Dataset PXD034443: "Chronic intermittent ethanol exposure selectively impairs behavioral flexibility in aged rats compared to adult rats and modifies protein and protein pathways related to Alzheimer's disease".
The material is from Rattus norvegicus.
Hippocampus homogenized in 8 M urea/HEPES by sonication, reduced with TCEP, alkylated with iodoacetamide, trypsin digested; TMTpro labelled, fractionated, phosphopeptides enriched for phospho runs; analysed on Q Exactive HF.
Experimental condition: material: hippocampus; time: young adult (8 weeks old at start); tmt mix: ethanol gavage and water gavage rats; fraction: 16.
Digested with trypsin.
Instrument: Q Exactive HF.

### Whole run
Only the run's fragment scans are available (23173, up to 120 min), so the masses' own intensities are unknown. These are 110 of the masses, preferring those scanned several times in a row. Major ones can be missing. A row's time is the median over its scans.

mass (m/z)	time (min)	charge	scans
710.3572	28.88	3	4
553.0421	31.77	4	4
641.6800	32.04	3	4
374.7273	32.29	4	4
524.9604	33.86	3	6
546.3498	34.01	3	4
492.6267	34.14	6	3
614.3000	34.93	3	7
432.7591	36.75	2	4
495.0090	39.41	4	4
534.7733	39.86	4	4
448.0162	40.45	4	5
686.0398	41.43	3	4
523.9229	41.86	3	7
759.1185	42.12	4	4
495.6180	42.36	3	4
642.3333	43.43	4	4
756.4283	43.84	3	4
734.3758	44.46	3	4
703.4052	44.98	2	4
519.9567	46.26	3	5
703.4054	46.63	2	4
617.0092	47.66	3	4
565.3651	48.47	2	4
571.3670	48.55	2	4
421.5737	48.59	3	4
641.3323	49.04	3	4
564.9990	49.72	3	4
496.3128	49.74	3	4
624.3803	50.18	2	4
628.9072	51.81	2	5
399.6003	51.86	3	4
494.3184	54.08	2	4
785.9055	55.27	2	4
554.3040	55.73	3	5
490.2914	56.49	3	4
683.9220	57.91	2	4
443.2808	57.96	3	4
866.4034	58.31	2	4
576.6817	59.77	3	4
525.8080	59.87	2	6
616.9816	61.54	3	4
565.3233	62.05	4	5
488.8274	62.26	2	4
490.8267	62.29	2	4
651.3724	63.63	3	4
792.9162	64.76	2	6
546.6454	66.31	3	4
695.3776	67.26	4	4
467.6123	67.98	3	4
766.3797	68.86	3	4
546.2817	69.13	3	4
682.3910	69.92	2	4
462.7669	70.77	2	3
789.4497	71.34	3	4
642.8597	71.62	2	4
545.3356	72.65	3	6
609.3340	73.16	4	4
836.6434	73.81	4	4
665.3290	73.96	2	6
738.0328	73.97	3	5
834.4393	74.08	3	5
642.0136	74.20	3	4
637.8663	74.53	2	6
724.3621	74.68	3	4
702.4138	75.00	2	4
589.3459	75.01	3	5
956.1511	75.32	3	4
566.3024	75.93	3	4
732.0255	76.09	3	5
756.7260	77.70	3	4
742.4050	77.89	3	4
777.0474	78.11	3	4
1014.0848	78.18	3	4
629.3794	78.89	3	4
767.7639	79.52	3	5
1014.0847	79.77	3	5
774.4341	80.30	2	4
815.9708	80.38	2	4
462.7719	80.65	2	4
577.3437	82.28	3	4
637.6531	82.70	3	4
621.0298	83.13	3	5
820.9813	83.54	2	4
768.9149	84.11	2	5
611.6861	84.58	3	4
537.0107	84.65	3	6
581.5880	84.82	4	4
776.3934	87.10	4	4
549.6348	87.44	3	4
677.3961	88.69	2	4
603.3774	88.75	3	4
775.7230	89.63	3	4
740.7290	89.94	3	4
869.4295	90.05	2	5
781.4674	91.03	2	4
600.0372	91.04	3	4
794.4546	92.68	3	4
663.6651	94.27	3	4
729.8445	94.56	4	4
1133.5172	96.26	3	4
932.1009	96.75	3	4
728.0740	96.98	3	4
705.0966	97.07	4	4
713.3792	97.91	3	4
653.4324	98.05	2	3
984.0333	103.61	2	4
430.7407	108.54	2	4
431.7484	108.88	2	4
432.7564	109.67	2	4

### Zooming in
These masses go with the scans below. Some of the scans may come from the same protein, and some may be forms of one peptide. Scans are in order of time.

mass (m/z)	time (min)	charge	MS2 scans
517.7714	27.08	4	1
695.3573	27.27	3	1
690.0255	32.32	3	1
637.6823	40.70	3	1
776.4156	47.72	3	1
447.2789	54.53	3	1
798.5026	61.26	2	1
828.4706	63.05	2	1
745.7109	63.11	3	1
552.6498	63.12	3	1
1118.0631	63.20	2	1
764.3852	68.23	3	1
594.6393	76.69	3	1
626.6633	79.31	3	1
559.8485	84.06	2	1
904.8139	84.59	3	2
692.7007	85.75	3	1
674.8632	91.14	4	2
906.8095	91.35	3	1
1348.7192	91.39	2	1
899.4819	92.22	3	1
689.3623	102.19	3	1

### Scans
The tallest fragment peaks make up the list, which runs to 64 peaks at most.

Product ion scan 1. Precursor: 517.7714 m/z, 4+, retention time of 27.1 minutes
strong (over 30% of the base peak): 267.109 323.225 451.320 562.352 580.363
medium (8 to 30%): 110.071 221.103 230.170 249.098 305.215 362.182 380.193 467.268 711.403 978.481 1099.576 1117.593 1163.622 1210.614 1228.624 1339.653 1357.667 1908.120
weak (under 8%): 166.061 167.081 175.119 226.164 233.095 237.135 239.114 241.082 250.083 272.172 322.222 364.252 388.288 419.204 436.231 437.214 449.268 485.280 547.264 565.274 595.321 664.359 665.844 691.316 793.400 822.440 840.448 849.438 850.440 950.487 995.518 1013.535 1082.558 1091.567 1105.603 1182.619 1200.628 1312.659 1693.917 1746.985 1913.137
Assignment: [TMTpro]-EHLGQGSSQEMEK[TMTpro]
P(correct): 90%
Protein: Secretogranin-2 (Scg2, P10362)
What each peak is: 451.32 [y1], 226.16 [y1^2], 580.36 [y2], 711.40 [y3], 840.45 [y4], 1013.54 [b7], 1228.62 [b9], 1357.67 [b10], 562.35 [y2-18], 822.44 [y4-18], 950.49 [y5-18], 995.52 [b7-18], 1082.56 [b8-18], 1210.61 [b9-18], 1339.65 [b10-18], 1200.63 [a9], 436.23 [internal-HLGQ], 110.07 [imm(H)], 305.22 [tag ion]

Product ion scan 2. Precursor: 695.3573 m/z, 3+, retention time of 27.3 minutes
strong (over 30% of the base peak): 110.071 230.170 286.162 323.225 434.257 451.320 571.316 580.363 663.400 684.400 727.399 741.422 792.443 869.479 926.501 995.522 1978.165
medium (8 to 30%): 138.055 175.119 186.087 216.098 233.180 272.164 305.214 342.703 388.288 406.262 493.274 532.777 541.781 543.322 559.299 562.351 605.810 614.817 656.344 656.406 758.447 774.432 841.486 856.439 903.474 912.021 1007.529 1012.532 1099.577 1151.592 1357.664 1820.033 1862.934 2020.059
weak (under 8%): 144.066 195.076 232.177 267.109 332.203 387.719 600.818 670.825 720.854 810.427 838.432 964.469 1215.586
Relative to scan 1, this peptide measures about 15.99 Da heavier. Recurring here: scan 1's b10, y1 and y2. Moved by the same mass: scan 1's y3 to 727.40, y4 to 856.44.
Assignment: [TMTpro]-EHLGQGSSQEM[Oxidation]EK[TMTpro]
P(correct): 99%
Protein: Secretogranin-2 (Scg2, P10362)
What each peak is: 451.32 [y1], 580.36 [y2], 727.40 [y3], 856.44 [y4], 1215.59 [y8], 434.26 [b1], 571.32 [b2], 286.16 [b2^2], 684.40 [b3], 342.70 [b3^2], 741.42 [b4], 869.48 [b5], 926.50 [b6], 614.82 [b9^2], 1357.66 [b10], 562.35 [y2-18], 663.40 [y3-64], 792.44 [y4-64], 838.43 [y4-18], 1007.53 [y6-64], 1151.59 [y8-64], 995.52 [b7-18], 541.78 [b8-18^2], 605.81 [b9-18^2], 670.83 [b10-17^2], 406.26 [a1], 543.32 [a2], 656.41 [a3], 841.49 [a5], 186.09 [internal-GQ], 216.10 [internal-SQ], 110.07 [imm(H)], 305.21 [tag ion]

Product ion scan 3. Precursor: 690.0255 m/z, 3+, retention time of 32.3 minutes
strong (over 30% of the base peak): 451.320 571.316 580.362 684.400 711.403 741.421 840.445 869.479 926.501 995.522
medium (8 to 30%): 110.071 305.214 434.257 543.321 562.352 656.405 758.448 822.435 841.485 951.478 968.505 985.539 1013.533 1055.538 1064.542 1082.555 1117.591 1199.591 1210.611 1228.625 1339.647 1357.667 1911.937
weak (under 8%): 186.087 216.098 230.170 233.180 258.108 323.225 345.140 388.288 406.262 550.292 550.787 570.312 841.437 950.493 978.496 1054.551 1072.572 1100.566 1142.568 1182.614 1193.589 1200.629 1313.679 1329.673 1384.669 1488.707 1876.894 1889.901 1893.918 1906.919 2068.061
Same neutral mass as scan 1, in a different charge state, but 5 min later. Recurring here: scan 1's b7, b9, b10, y1, y2, y3 and y4.
Assignment: [TMTpro]-EHLGQGSSQEMEK[TMTpro]
P(correct): 99%
Protein: Secretogranin-2 (Scg2, P10362)
What each peak is: 451.32 [y1], 580.36 [y2], 711.40 [y3], 840.45 [y4], 968.51 [y5], 1055.54 [y6], 1142.57 [y7], 1199.59 [y8], 1384.67 [y10], 434.26 [b1], 571.32 [b2], 684.40 [b3], 741.42 [b4], 869.48 [b5], 926.50 [b6], 1013.53 [b7], 1100.57 [b8], 550.79 [b8^2], 1228.63 [b9], 1357.67 [b10], 1488.71 [b11], 562.35 [y2-18], 822.44 [y4-18], 950.49 [y5-18], 951.48 [y5-17], 995.52 [b7-18], 1082.56 [b8-18], 1210.61 [b9-18], 1339.65 [b10-18], 406.26 [a1], 543.32 [a2], 656.41 [a3], 841.49 [a5], 985.54 [a7], 1072.57 [a8], 1200.63 [a9], 1329.67 [a10], 2068.06 [p], 186.09 [internal-GQ], 216.10 [internal-SQ], 258.11 [internal-QE], 345.14 [internal-SQE], 110.07 [imm(H)], 305.21 [tag ion]

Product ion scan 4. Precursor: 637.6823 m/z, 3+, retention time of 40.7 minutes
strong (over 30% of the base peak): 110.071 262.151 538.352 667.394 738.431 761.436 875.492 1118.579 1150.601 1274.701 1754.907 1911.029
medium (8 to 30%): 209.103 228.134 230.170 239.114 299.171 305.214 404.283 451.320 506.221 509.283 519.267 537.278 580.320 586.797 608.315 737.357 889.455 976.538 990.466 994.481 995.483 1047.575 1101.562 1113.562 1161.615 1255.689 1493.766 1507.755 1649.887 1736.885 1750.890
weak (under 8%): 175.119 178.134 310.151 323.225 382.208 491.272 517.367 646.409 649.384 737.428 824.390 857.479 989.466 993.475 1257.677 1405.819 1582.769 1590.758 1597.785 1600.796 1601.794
Assignment: [TMTpro]-VIEDPK[TMTpro]DEDSR
P(correct): 99%
Protein: tRNA (guanine(37)-N1)-methyltransferase (Trmt5, A6HC55)
What each peak is: 175.12 [y1], 262.15 [y2], 506.22 [y4], 1150.60 [y7], 1507.76 [y10], 404.28 [b1], 517.37 [b2], 646.41 [b3], 761.44 [b4], 1405.82 [b7], 1649.89 [b9], 1911.03 [p], 305.21 [tag ion]

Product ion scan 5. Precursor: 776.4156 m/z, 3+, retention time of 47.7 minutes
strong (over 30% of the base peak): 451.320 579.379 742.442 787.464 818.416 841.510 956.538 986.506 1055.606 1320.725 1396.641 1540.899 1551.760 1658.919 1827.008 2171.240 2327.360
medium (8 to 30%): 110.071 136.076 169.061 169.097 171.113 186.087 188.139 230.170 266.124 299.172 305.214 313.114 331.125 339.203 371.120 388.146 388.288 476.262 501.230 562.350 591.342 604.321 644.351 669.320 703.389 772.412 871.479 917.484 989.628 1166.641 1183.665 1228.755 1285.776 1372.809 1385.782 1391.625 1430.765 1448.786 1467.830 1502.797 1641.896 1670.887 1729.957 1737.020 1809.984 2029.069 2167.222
Assignment: LGQSDPAPLQHQVDVYQK[TMTpro]
P(correct): 99%
Protein: Transketolase (Tkt, P50137)
What each peak is: 451.32 [y1], 579.38 [y2], 742.44 [y3], 841.51 [y4], 956.54 [y5], 1055.61 [y6], 1183.67 [y7], 1320.73 [y8], 1448.79 [y9], 1658.92 [y11], 1729.96 [y12], 1827.01 [y13], 2029.07 [y15], 171.11 [b2], 299.17 [b3], 501.23 [b5], 669.32 [b7], 562.35 [y2-17], 1166.64 [y7-17], 1430.77 [y9-18], 1641.90 [y11-17], 1809.98 [y13-17], 169.10 [internal-PA], 186.09 [internal-GQ], 266.12 [internal-QH], 313.11 [internal-QSD-18], 331.13 [internal-QSD], 339.20 [internal-PLQ], 388.15 [internal-GQSD], 476.26 [internal-PLQH], 604.32 [internal-PLQHQ], 644.35 [internal-PAPLQH], 703.39 [internal-PLQHQV], 110.07 [imm(H)], 136.08 [imm(Y)], 305.21 [tag ion]

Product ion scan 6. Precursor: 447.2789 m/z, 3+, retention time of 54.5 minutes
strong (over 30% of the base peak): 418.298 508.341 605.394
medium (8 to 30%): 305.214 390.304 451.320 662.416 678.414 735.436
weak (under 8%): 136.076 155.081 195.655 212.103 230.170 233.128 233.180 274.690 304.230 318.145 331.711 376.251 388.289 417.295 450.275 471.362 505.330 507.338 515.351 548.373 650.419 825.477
Assignment: [TMTpro]-LPYGPGK[TMTpro]
P(correct): 99%
Protein: Secretogranin-2 (Scg2, P10362)
What each peak is: 451.32 [y1], 508.34 [y2], 605.39 [y3], 662.42 [y4], 331.71 [y4^2], 825.48 [y5], 418.30 [b1], 515.35 [b2], 678.41 [b3], 735.44 [b4], 390.30 [a1], 650.42 [a3], 155.08 [internal-GP], 212.10 [internal-GPG], 318.15 [internal-PYG], 136.08 [imm(Y)], 305.21 [tag ion]

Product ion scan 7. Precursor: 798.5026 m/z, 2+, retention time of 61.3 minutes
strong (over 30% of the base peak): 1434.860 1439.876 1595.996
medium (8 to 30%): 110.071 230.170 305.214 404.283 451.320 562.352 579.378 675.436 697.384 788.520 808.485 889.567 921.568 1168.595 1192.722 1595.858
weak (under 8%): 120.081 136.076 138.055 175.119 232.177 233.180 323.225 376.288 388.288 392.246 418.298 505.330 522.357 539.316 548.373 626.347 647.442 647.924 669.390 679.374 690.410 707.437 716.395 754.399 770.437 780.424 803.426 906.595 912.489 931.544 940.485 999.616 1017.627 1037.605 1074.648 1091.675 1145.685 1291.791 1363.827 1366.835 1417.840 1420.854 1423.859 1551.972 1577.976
Assignment: [TMTpro]-VTGIITQGAK[TMTpro]
P(correct): 99%
Protein: EGF-like repeat and discoidin I-like domain-containing protein 3 (Edil3, A6I4M7)
What each peak is: 451.32 [y1], 522.36 [y2], 579.38 [y3], 707.44 [y4], 808.49 [y5], 921.57 [y6], 1091.68 [y8], 1192.72 [y9], 404.28 [b1], 505.33 [b2], 562.35 [b3], 675.44 [b4], 788.52 [b5], 889.57 [b6], 1017.63 [b7], 1074.65 [b8], 1145.69 [b9], 690.41 [y4-17], 999.62 [b7-18], 376.29 [a1], 647.44 [a4], 1596.00 [p], 305.21 [tag ion]

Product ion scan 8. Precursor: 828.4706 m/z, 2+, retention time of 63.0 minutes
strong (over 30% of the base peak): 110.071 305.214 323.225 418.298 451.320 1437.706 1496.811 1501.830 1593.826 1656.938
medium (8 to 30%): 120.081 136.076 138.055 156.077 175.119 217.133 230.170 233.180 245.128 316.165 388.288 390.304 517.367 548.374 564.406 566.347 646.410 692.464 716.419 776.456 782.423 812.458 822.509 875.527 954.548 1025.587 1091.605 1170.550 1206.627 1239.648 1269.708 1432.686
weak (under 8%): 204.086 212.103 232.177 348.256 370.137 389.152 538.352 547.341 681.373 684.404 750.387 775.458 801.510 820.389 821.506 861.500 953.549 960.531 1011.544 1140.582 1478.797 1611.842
Assignment: [TMTpro]-LVEEVTDDK[TMTpro]
P(correct): 99%
Protein: Guanosine-3',5'-bis(diphosphate) 3'-pyrophosphohydrolase MESH1 (Hddc3, A6JCA5)
What each peak is: 451.32 [y1], 566.35 [y2], 681.37 [y3], 782.42 [y4], 418.30 [b1], 517.37 [b2], 646.41 [b3], 775.46 [b4], 390.30 [a1], 305.21 [tag ion]

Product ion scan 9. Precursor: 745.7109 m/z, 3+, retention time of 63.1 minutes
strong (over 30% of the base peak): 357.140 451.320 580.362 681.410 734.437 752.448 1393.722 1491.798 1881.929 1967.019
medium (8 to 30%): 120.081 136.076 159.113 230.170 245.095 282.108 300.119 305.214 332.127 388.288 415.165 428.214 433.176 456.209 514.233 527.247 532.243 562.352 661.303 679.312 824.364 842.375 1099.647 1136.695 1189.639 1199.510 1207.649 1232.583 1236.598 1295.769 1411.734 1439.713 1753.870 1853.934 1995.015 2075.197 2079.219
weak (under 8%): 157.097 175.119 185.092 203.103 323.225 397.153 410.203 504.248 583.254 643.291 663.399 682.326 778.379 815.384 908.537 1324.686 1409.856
Assignment: SVPM[Oxidation]STVFYPSDGVATEK[TMTpro]
P(correct): 80%
Other contenders: SVP[Oxidation]MSTVFYPSDGVATEK[TMTpro], 10%
The peaks do not settle the modification site.
Protein: Transketolase (Tkt, P50137)
What each peak is for the leading candidate: 451.32 [y1], 580.36 [y2], 681.41 [y3], 752.45 [y4], 908.54 [y6], 1207.65 [y9], 562.35 [y2-18], 663.40 [y3-18], 734.44 [y4-18], 1189.64 [y9-18], 159.11 [a2], 282.11 [internal-PSD-18], 300.12 [internal-PSD], 332.13 [internal-PM[Oxidation]S], 357.14 [internal-PSDG], 433.18 [internal-PM[Oxidation]ST], 456.21 [internal-PSDGV], 527.25 [internal-PSDGVA], 532.24 [internal-PM[Oxidation]STV], 679.31 [internal-PM[Oxidation]STVF], 120.08 [imm(F)], 136.08 [imm(Y)], 305.21 [tag ion]

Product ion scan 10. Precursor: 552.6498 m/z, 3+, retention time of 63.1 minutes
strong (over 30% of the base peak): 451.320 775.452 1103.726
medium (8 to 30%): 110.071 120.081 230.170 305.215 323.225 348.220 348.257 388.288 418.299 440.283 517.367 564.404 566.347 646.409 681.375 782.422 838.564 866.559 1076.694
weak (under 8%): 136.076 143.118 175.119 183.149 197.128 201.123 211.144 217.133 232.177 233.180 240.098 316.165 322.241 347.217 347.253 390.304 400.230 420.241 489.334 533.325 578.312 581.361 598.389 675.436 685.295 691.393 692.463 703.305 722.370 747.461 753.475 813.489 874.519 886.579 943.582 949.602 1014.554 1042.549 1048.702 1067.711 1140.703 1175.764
Same neutral mass as scan 8, at another charge and at about the same time. Shared peaks include that scan's b1, b2, b3, b4, y1, y2, y3 and y4.
Assignment: [TMTpro]-LVEEVTDDK[TMTpro]
P(correct): 99%
Protein: Guanosine-3',5'-bis(diphosphate) 3'-pyrophosphohydrolase MESH1 (Hddc3, A6JCA5)
What each peak is: 451.32 [y1], 566.35 [y2], 681.38 [y3], 782.42 [y4], 418.30 [b1], 517.37 [b2], 646.41 [b3], 775.45 [b4], 874.52 [b5], 390.30 [a1], 747.46 [a4], 305.22 [tag ion]

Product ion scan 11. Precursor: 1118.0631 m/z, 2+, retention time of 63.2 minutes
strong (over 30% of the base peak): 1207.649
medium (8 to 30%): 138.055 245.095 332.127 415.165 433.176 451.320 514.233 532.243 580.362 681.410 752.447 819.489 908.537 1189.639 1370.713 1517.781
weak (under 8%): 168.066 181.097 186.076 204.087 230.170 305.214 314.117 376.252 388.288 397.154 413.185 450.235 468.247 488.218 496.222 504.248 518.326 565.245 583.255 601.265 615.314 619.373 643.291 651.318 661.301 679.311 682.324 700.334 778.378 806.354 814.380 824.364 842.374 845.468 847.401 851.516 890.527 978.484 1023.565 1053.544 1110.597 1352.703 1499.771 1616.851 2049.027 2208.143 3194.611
Assignment: SVPM[Oxidation]STVFYPSDGVATEK[TMTpro]
P(correct): 75%
Other contenders: SVPM[Oxidation]TSVFYPSDGVATEK[TMTpro], 15%; SVP[Oxidation]MSTVFYPSDGVATEK[TMTpro], 5%
Protein: Transketolase (Tkt, P50137)
What each peak is for the leading candidate: 451.32 [y1], 580.36 [y2], 681.41 [y3], 752.45 [y4], 851.52 [y5], 908.54 [y6], 1023.57 [y7], 1110.60 [y8], 1207.65 [y9], 1370.71 [y10], 1517.78 [y11], 1616.85 [y12], 2049.03 [y16], 890.53 [y6-18], 1189.64 [y9-18], 1352.70 [y10-18], 1499.77 [y11-18], 413.19 [b4-18], 601.27 [b6-18], 700.33 [b7-18], 847.40 [b8-18], 245.10 [internal-PM[Oxidation]], 314.12 [internal-PM[Oxidation]S-18], 332.13 [internal-PM[Oxidation]S], 433.18 [internal-PM[Oxidation]ST], 532.24 [internal-PM[Oxidation]STV], 679.31 [internal-PM[Oxidation]STVF], 305.21 [tag ion]

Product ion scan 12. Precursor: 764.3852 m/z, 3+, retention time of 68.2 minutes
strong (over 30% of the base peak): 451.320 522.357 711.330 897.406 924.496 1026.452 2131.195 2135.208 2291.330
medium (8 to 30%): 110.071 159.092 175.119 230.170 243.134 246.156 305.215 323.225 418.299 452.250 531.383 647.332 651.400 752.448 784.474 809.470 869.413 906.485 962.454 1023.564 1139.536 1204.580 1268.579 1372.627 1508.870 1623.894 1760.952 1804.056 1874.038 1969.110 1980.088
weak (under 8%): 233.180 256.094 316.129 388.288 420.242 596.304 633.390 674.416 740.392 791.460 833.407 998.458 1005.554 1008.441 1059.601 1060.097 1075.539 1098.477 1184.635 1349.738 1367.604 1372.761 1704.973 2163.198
Assignment: [TMTpro]-M[Oxidation]SGDWELEVN[Deamidated]GTEAK[TMTpro]
P(correct): 99%
Protein: Complement component 1 Q subcomponent-binding protein, mitochondrial (C1qbp, O35796)
What each peak is: 451.32 [y1], 522.36 [y2], 651.40 [y3], 752.45 [y4], 809.47 [y5], 924.50 [y6], 1023.56 [y7], 452.25 [b1], 596.30 [b3], 711.33 [b4], 897.41 [b5], 1026.45 [b6], 1139.54 [b7], 1268.58 [b8], 633.39 [y3-18], 791.46 [y5-18], 906.49 [y6-18], 1005.55 [y7-18], 647.33 [b4-64], 833.41 [b5-64], 962.45 [b6-64], 1008.44 [b6-18], 1075.54 [b7-64], 1204.58 [b8-64], 869.41 [a5], 998.46 [a6], 243.13 [internal-EL], 316.13 [internal-WE], 159.09 [imm(W)], 305.22 [tag ion]

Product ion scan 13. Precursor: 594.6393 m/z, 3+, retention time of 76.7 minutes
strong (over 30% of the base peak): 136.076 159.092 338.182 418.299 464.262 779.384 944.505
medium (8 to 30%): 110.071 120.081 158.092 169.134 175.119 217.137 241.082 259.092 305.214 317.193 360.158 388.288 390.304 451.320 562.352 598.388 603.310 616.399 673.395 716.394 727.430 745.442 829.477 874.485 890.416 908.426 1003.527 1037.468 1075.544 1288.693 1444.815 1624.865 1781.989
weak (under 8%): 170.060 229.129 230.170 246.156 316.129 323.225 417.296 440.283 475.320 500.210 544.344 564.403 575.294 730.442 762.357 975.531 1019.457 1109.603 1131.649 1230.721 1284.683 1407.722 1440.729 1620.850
Assignment: [TMTpro]-LPTEEEWEFAAR
P(correct): 99%
Protein: Inactive C-alpha-formylglycine-generating enzyme 2 (Sumf2, A6J0P7)
What each peak is: 175.12 [y1], 246.16 [y2], 317.19 [y3], 464.26 [y4], 779.38 [y6], 908.43 [y7], 1037.47 [y8], 418.30 [b1], 616.40 [b3], 745.44 [b4], 874.49 [b5], 1003.53 [b6], 158.09 [y1-17], 229.13 [y2-17], 575.29 [y5-18], 762.36 [y6-17], 890.42 [y7-18], 1019.46 [y8-18], 598.39 [b3-18], 727.43 [b4-18], 390.30 [a1], 975.53 [a6], 241.08 [internal-EE-18], 259.09 [internal-EE], 316.13 [internal-EW], 120.08 [imm(F)], 159.09 [imm(W)], 305.21 [tag ion]

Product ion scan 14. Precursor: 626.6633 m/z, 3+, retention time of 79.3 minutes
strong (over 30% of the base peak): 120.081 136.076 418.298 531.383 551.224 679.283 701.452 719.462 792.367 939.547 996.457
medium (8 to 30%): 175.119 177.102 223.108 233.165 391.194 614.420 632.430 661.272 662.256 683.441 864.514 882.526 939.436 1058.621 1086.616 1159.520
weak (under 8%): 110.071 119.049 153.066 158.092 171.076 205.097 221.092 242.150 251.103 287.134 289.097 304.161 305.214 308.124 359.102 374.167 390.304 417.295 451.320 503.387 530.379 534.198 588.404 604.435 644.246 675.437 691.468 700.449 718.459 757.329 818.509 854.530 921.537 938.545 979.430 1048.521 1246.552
Assignment: [TMTpro]-LLTSYGFIQC[Carbamidomethyl]SER
P(correct): 99%
Protein: Cold shock domain-containing protein E1 (Csde1, P18395)
What each peak is: 175.12 [y1], 304.16 [y2], 391.19 [y3], 551.22 [y4], 679.28 [y5], 792.37 [y6], 939.44 [y7], 996.46 [y8], 1159.52 [y9], 1246.55 [y10], 418.30 [b1], 531.38 [b2], 632.43 [b3], 719.46 [b4], 882.53 [b5], 939.55 [b6], 1086.62 [b7], 158.09 [y1-17], 287.13 [y2-17], 374.17 [y3-17], 534.20 [y4-17], 661.27 [y5-18], 662.26 [y5-17], 979.43 [y8-17], 614.42 [b3-18], 701.45 [b4-18], 864.51 [b5-18], 921.54 [b6-18], 390.30 [a1], 503.39 [a2], 604.44 [a3], 691.47 [a4], 854.53 [a5], 1058.62 [a7], 177.10 [internal-GF-28], 205.10 [internal-GF], 221.09 [internal-YG], 223.11 [internal-SY-28], 242.15 [internal-IQ], 251.10 [internal-SY], 289.10 [internal-QC[Carbamidomethyl]], 308.12 [internal-SYG], 120.08 [imm(F)], 136.08 [imm(Y)], 305.21 [tag ion]

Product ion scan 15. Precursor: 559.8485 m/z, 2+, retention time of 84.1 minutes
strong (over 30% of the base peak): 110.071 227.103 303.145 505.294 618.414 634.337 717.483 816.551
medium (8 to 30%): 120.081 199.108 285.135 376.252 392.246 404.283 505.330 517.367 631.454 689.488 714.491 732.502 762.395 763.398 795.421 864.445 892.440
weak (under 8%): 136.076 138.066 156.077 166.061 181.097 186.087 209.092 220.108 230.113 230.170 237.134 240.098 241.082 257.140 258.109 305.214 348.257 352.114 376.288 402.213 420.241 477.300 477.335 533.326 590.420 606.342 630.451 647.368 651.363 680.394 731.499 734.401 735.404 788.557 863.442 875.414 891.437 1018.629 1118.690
Assignment: [TMTpro]-SLLVVHF
P(correct): 98%
Protein: Glutaredoxin-3 (Glrx3, Q9JLZ1)
What each peak is: 303.15 [y2], 402.21 [y3], 392.25 [b1], 505.33 [b2], 618.41 [b3], 717.48 [b4], 816.55 [b5], 285.14 [y2-18], 477.34 [a2], 590.42 [a3], 689.49 [a4], 788.56 [a5], 1118.69 [p], 237.13 [internal-VH], 110.07 [imm(H)], 120.08 [imm(F)], 305.21 [tag ion]

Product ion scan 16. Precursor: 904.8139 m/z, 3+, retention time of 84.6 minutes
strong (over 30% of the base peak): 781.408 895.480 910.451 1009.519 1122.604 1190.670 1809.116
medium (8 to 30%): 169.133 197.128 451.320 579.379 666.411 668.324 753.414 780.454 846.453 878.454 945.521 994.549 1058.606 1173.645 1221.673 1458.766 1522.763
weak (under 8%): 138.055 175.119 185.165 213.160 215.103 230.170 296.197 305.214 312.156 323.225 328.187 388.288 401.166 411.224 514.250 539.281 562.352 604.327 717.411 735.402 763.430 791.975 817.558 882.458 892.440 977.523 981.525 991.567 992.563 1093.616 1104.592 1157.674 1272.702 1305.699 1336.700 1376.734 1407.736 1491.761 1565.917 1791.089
Assignment: [TMTpro]-SM[Oxidation]EIEVLVDADPVVDNSQK[TMTpro]
P(correct): 99%
Protein: Cytosolic acyl coenzyme A thioester hydrolase (Acot7, Q64559)
What each peak is: 451.32 [y1], 579.38 [y2], 666.41 [y3], 780.45 [y4], 895.48 [y5], 994.55 [y6], 1093.62 [y7], 1190.67 [y8], 1305.70 [y9], 1376.73 [y10], 1491.76 [y11], 539.28 [b2], 668.32 [b3], 781.41 [b4], 910.45 [b5], 1009.52 [b6], 1122.60 [b7], 1221.67 [b8], 1336.70 [b9], 1407.74 [b10], 1522.76 [b11], 562.35 [y2-17], 763.43 [y4-17], 878.45 [y5-17], 977.52 [y6-17], 1173.65 [y8-17], 604.33 [b3-64], 717.41 [b4-64], 846.45 [b5-64], 892.44 [b5-18], 945.52 [b6-64], 1058.61 [b7-64], 1104.59 [b7-18], 1157.67 [b8-64], 1272.70 [b9-64], 1458.77 [b11-64], 753.41 [a4], 882.46 [a5], 981.53 [a6], 169.13 [internal-PV-28], 185.17 [internal-VL-28], 197.13 [internal-PV], 213.16 [internal-VL], 215.10 [internal-VD], 296.20 [internal-PVV], 312.16 [internal-DPV], 328.19 [internal-LVD], 401.17 [internal-VDAD], 411.22 [internal-DPVV], 305.21 [tag ion]

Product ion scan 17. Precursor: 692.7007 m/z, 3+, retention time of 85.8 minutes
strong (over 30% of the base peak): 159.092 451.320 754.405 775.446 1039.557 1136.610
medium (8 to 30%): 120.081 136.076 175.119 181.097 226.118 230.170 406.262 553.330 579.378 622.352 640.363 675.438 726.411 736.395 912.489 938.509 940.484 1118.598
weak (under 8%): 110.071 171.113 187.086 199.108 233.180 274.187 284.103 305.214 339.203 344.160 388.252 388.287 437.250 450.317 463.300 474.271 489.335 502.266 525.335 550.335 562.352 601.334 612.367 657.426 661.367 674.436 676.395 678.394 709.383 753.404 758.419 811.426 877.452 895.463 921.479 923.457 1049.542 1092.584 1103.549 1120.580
Assignment: [TMTpro]-TFSNWPTYPQLYVR
P(correct): 99%
Protein: Glutaredoxin-3 (Glrx3, Q9JLZ1)
What each peak is: 175.12 [y1], 274.19 [y2], 437.25 [y3], 550.34 [y4], 678.39 [y5], 775.45 [y6], 938.51 [y7], 1039.56 [y8], 1136.61 [y9], 406.26 [b1], 553.33 [b2], 640.36 [b3], 754.41 [b4], 940.48 [b5], 661.37 [y5-17], 758.42 [y6-17], 921.48 [y7-17], 1118.60 [y9-18], 622.35 [b3-18], 736.40 [b4-18], 923.46 [b5-17], 1120.58 [b7-18], 525.34 [a2], 612.37 [a3], 726.41 [a4], 912.49 [a5], 171.11 [internal-PT-28], 181.10 [internal-PT-18], 199.11 [internal-PT], 226.12 [internal-PQ], 339.20 [internal-PQL], 502.27 [internal-YPQL], 601.33 [internal-PQLYV], 120.08 [imm(F)], 136.08 [imm(Y)], 159.09 [imm(W)], 305.21 [tag ion]

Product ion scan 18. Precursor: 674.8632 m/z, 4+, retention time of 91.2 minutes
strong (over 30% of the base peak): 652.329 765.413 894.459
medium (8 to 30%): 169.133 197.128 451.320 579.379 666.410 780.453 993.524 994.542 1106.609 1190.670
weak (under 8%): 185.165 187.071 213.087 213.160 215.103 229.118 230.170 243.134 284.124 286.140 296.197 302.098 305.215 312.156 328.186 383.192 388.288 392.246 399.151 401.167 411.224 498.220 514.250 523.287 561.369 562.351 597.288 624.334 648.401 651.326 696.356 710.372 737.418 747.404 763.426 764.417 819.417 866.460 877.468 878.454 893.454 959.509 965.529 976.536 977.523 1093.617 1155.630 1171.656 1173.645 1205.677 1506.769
Compared with scan 16, the neutral mass is about 16.00 Da lighter. The peaks in common include that scan's y1, y2, y3, y4, y6, y7 and y8. Moved by the same mass: scan 16's b2 to 523.29, b3 to 652.33, b4 to 765.41, b5 to 894.46, b6 to 993.52.
Assignment: [TMTpro]-SMEIEVLVDADPVVDNSQK[TMTpro]
P(correct): 99%
Protein: Cytosolic acyl coenzyme A thioester hydrolase (Acot7, Q64559)
What each peak is: 451.32 [y1], 579.38 [y2], 666.41 [y3], 780.45 [y4], 994.54 [y6], 1093.62 [y7], 1190.67 [y8], 392.25 [b1], 523.29 [b2], 652.33 [b3], 765.41 [b4], 894.46 [b5], 993.52 [b6], 1106.61 [b7], 1205.68 [b8], 1506.77 [b11], 561.37 [y2-18], 562.35 [y2-17], 648.40 [y3-18], 763.43 [y4-17], 877.47 [y5-18], 878.45 [y5-17], 976.54 [y6-18], 977.52 [y6-17], 1173.65 [y8-17], 747.40 [b4-18], 624.33 [a3], 737.42 [a4], 866.46 [a5], 965.53 [a6], 169.13 [internal-PV-28], 185.17 [internal-VL-28], 187.07 [internal-DA], 197.13 [internal-PV], 213.09 [internal-DP], 213.16 [internal-VL], 215.10 [internal-VD], 229.12 [internal-EV], 243.13 [internal-EI], 284.12 [internal-ADP], 286.14 [internal-VDA], 296.20 [internal-PVV], 302.10 [internal-DAD], 312.16 [internal-DPV], 328.19 [internal-LVD], 383.19 [internal-ADPV], 399.15 [internal-DADP], 401.17 [internal-VDAD], 411.22 [internal-DPVV], 305.22 [tag ion]

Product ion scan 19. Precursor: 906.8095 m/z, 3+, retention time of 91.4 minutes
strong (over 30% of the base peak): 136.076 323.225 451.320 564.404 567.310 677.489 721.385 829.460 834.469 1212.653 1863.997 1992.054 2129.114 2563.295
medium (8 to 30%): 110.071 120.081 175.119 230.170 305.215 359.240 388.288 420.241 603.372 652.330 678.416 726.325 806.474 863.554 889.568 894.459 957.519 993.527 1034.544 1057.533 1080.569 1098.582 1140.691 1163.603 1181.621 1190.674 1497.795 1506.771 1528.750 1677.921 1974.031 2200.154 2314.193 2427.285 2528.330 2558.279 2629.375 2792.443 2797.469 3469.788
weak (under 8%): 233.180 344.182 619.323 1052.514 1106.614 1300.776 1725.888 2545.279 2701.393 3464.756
Assignment: [TMTpro]-SMEIEVLVDADPVVDNSQK[TMTpro] plus a sodium ion in place of a proton (+21.982 Da), site not determined
P(correct): 40%
Protein: Cytosolic acyl coenzyme A thioester hydrolase (Acot7, Q64559), if the peptide is right
What each peak is: 451.32 [y1], 1212.65 [y8], 1725.89 [y13], 1098.58 [y17^2], 652.33 [b3], 894.46 [b5], 993.53 [b6], 1106.61 [b7], 1506.77 [b11], 305.22 [tag ion]

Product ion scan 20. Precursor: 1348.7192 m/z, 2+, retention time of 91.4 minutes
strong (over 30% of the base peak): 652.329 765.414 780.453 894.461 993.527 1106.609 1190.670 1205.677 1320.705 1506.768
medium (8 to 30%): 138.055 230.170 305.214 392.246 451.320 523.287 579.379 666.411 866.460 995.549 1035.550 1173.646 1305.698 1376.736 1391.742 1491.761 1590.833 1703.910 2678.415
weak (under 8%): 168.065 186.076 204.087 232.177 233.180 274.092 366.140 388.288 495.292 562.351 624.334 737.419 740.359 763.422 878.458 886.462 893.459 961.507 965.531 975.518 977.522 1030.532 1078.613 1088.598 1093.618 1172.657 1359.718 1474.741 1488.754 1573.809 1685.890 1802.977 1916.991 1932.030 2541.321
Same neutral mass as scan 18, at another charge and at about the same time. Recurring here: scan 18's b8, b11, y1, y2, y3, y4, y7 and y8.
Assignment: [TMTpro]-SMEIEVLVDADPVVDNSQK[TMTpro]
P(correct): 99%
Protein: Cytosolic acyl coenzyme A thioester hydrolase (Acot7, Q64559)
What each peak is: 451.32 [y1], 579.38 [y2], 666.41 [y3], 780.45 [y4], 1093.62 [y7], 1190.67 [y8], 1305.70 [y9], 1376.74 [y10], 1491.76 [y11], 1590.83 [y12], 1703.91 [y13], 1802.98 [y14], 1932.03 [y15], 392.25 [b1], 523.29 [b2], 652.33 [b3], 765.41 [b4], 894.46 [b5], 993.53 [b6], 1106.61 [b7], 1205.68 [b8], 1320.71 [b9], 1391.74 [b10], 1506.77 [b11], 1916.99 [b15], 562.35 [y2-17], 763.42 [y4-17], 878.46 [y5-17], 977.52 [y6-17], 1172.66 [y8-18], 1173.65 [y8-17], 1359.72 [y10-17], 1474.74 [y11-17], 1573.81 [y12-17], 1685.89 [y13-18], 975.52 [b6-18], 1088.60 [b7-18], 1488.75 [b11-18], 495.29 [a2], 624.33 [a3], 737.42 [a4], 866.46 [a5], 965.53 [a6], 1078.61 [a7], 305.21 [tag ion]

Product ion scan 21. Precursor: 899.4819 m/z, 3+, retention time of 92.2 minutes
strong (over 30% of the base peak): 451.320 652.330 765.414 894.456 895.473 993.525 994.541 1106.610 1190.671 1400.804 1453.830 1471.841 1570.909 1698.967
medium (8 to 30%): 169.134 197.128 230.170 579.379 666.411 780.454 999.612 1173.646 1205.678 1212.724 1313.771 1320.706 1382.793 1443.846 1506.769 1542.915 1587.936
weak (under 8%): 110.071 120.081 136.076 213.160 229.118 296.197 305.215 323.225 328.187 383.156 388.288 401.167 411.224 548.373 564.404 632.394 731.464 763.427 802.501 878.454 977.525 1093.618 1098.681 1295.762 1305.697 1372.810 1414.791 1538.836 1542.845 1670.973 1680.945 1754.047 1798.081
Same neutral mass as scan 20, at another charge. Shared peaks include that scan's b11, y1, y2, y3, y4, y7, y8 and y9.
Assignment: [TMTpro]-SMEIEVLVDADPVVDNSQK[TMTpro]
P(correct): 99%
Protein: Cytosolic acyl coenzyme A thioester hydrolase (Acot7, Q64559)
What each peak is: 451.32 [y1], 579.38 [y2], 666.41 [y3], 780.45 [y4], 895.47 [y5], 994.54 [y6], 1093.62 [y7], 1190.67 [y8], 1305.70 [y9], 652.33 [b3], 765.41 [b4], 894.46 [b5], 993.53 [b6], 1106.61 [b7], 1205.68 [b8], 1320.71 [b9], 1506.77 [b11], 763.43 [y4-17], 878.45 [y5-17], 977.53 [y6-17], 1173.65 [y8-17], 169.13 [internal-PV-28], 197.13 [internal-PV], 213.16 [internal-VL], 229.12 [internal-EV], 296.20 [internal-PVV], 328.19 [internal-LVD], 401.17 [internal-VDAD], 411.22 [internal-DPVV], 305.22 [tag ion]

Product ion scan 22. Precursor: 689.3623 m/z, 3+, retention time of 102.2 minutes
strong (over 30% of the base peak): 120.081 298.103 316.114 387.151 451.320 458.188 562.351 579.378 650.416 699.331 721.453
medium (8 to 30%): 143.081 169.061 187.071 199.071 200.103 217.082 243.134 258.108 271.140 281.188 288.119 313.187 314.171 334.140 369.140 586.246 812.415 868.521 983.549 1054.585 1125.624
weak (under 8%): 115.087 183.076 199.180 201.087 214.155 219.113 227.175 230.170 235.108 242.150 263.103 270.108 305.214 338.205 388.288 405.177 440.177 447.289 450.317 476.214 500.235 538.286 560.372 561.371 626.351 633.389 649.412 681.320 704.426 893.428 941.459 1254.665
Assignment: [Acetyl]-GSEAAQLLEAADFAAQK[TMTpro]
P(correct): 99%
Protein: Guanosine-3',5'-bis(diphosphate) 3'-pyrophosphohydrolase MESH1 (Hddc3, A6JCA5)
What each peak is: 451.32 [y1], 579.38 [y2], 650.42 [y3], 721.45 [y4], 868.52 [y5], 983.55 [y6], 1054.59 [y7], 1125.62 [y8], 1254.67 [y9], 187.07 [b2], 316.11 [b3], 387.15 [b4], 458.19 [b5], 586.25 [b6], 699.33 [b7], 812.42 [b8], 941.46 [b9], 561.37 [y2-18], 562.35 [y2-17], 633.39 [y3-17], 704.43 [y4-17], 169.06 [b2-18], 298.10 [b3-18], 369.14 [b4-18], 440.18 [b5-18], 681.32 [b7-18], 288.12 [a3], 115.09 [internal-AA-28], 143.08 [internal-AA], 183.08 [internal-EA-18], 199.07 [internal-SE-18], 199.18 [internal-LL-28], 200.10 [internal-AQ], 201.09 [internal-EA], 214.16 [internal-QL-28], 217.08 [internal-SE], 219.11 [internal-FA], 227.18 [internal-LL], 235.11 [internal-DF-28], 242.15 [internal-QL], 243.13 [internal-LE], 258.11 [internal-AAD], 263.10 [internal-DF], 271.14 [internal-AAQ], 313.19 [internal-AQL], 314.17 [internal-LEA], 334.14 [internal-ADF], 405.18 [internal-AADF], 120.08 [imm(F)], 305.21 [tag ion]

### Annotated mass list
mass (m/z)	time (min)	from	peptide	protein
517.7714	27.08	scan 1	[TMTpro]-EHLGQGSSQEMEK[TMTpro]	Scg2
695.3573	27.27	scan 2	[TMTpro]-EHLGQGSSQEM[Oxidation]EK[TMTpro]	Scg2
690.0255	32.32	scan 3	[TMTpro]-EHLGQGSSQEMEK[TMTpro]	Scg2
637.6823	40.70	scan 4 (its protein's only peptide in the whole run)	[TMTpro]-VIEDPK[TMTpro]DEDSR	Trmt5 (rests on one peptide)
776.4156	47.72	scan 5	LGQSDPAPLQHQVDVYQK[TMTpro]	Tkt
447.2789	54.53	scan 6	[TMTpro]-LPYGPGK[TMTpro]	Scg2
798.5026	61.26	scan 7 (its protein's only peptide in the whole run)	[TMTpro]-VTGIITQGAK[TMTpro]	Edil3 (rests on one peptide)
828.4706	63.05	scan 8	[TMTpro]-LVEEVTDDK[TMTpro]	Hddc3
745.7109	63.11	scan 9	SVPM[Oxidation]STVFYPSDGVATEK[TMTpro] (site uncertain)	Tkt
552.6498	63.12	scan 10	[TMTpro]-LVEEVTDDK[TMTpro]	Hddc3
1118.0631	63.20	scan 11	SVPM[Oxidation]STVFYPSDGVATEK[TMTpro] (site uncertain)	Tkt
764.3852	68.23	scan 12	[TMTpro]-M[Oxidation]SGDWELEVN[Deamidated]GTEAK[TMTpro]	C1qbp
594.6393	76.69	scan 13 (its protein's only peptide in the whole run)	[TMTpro]-LPTEEEWEFAAR	Sumf2 (rests on one peptide)
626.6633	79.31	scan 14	[TMTpro]-LLTSYGFIQC[Carbamidomethyl]SER	Csde1
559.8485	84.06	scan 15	[TMTpro]-SLLVVHF	Glrx3
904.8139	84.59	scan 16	[TMTpro]-SM[Oxidation]EIEVLVDADPVVDNSQK[TMTpro]	Acot7
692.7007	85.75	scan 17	[TMTpro]-TFSNWPTYPQLYVR	Glrx3
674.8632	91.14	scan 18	[TMTpro]-SMEIEVLVDADPVVDNSQK[TMTpro]	Acot7
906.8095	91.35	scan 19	[TMTpro]-SMEIEVLVDADPVVDNSQK[TMTpro] with a sodium ion in place of a proton (+21.982 Da); the site is not settled (only a guess)	Acot7, if the peptide is right
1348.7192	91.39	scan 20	[TMTpro]-SMEIEVLVDADPVVDNSQK[TMTpro]	Acot7
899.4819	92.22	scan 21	[TMTpro]-SMEIEVLVDADPVVDNSQK[TMTpro]	Acot7
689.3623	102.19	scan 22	[Acetyl]-GSEAAQLLEAADFAAQK[TMTpro]	Hddc3

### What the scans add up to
- Scans 1, 2, 3 and 6: 2 peptides of Secretogranin-2 (Scg2, P10362). These scans cover residues 468-474 and 551-563 of its 619 residues.
- Scans 5, 9 and 11: 2 peptides of Transketolase (Tkt, P50137). These scans cover residues 187-204 and 439-456 of its 623 residues.
- Scans 8, 10 and 22: 2 peptides of Guanosine-3',5'-bis(diphosphate) 3'-pyrophosphohydrolase MESH1 (Hddc3, A6JCA5). These scans cover residues 2-18 and 85-93 of its 179 residues.
- Scans 15 and 17: 2 peptides of Glutaredoxin-3 (Glrx3, Q9JLZ1). These scans cover residues 34-40 and 297-310 of its 337 residues.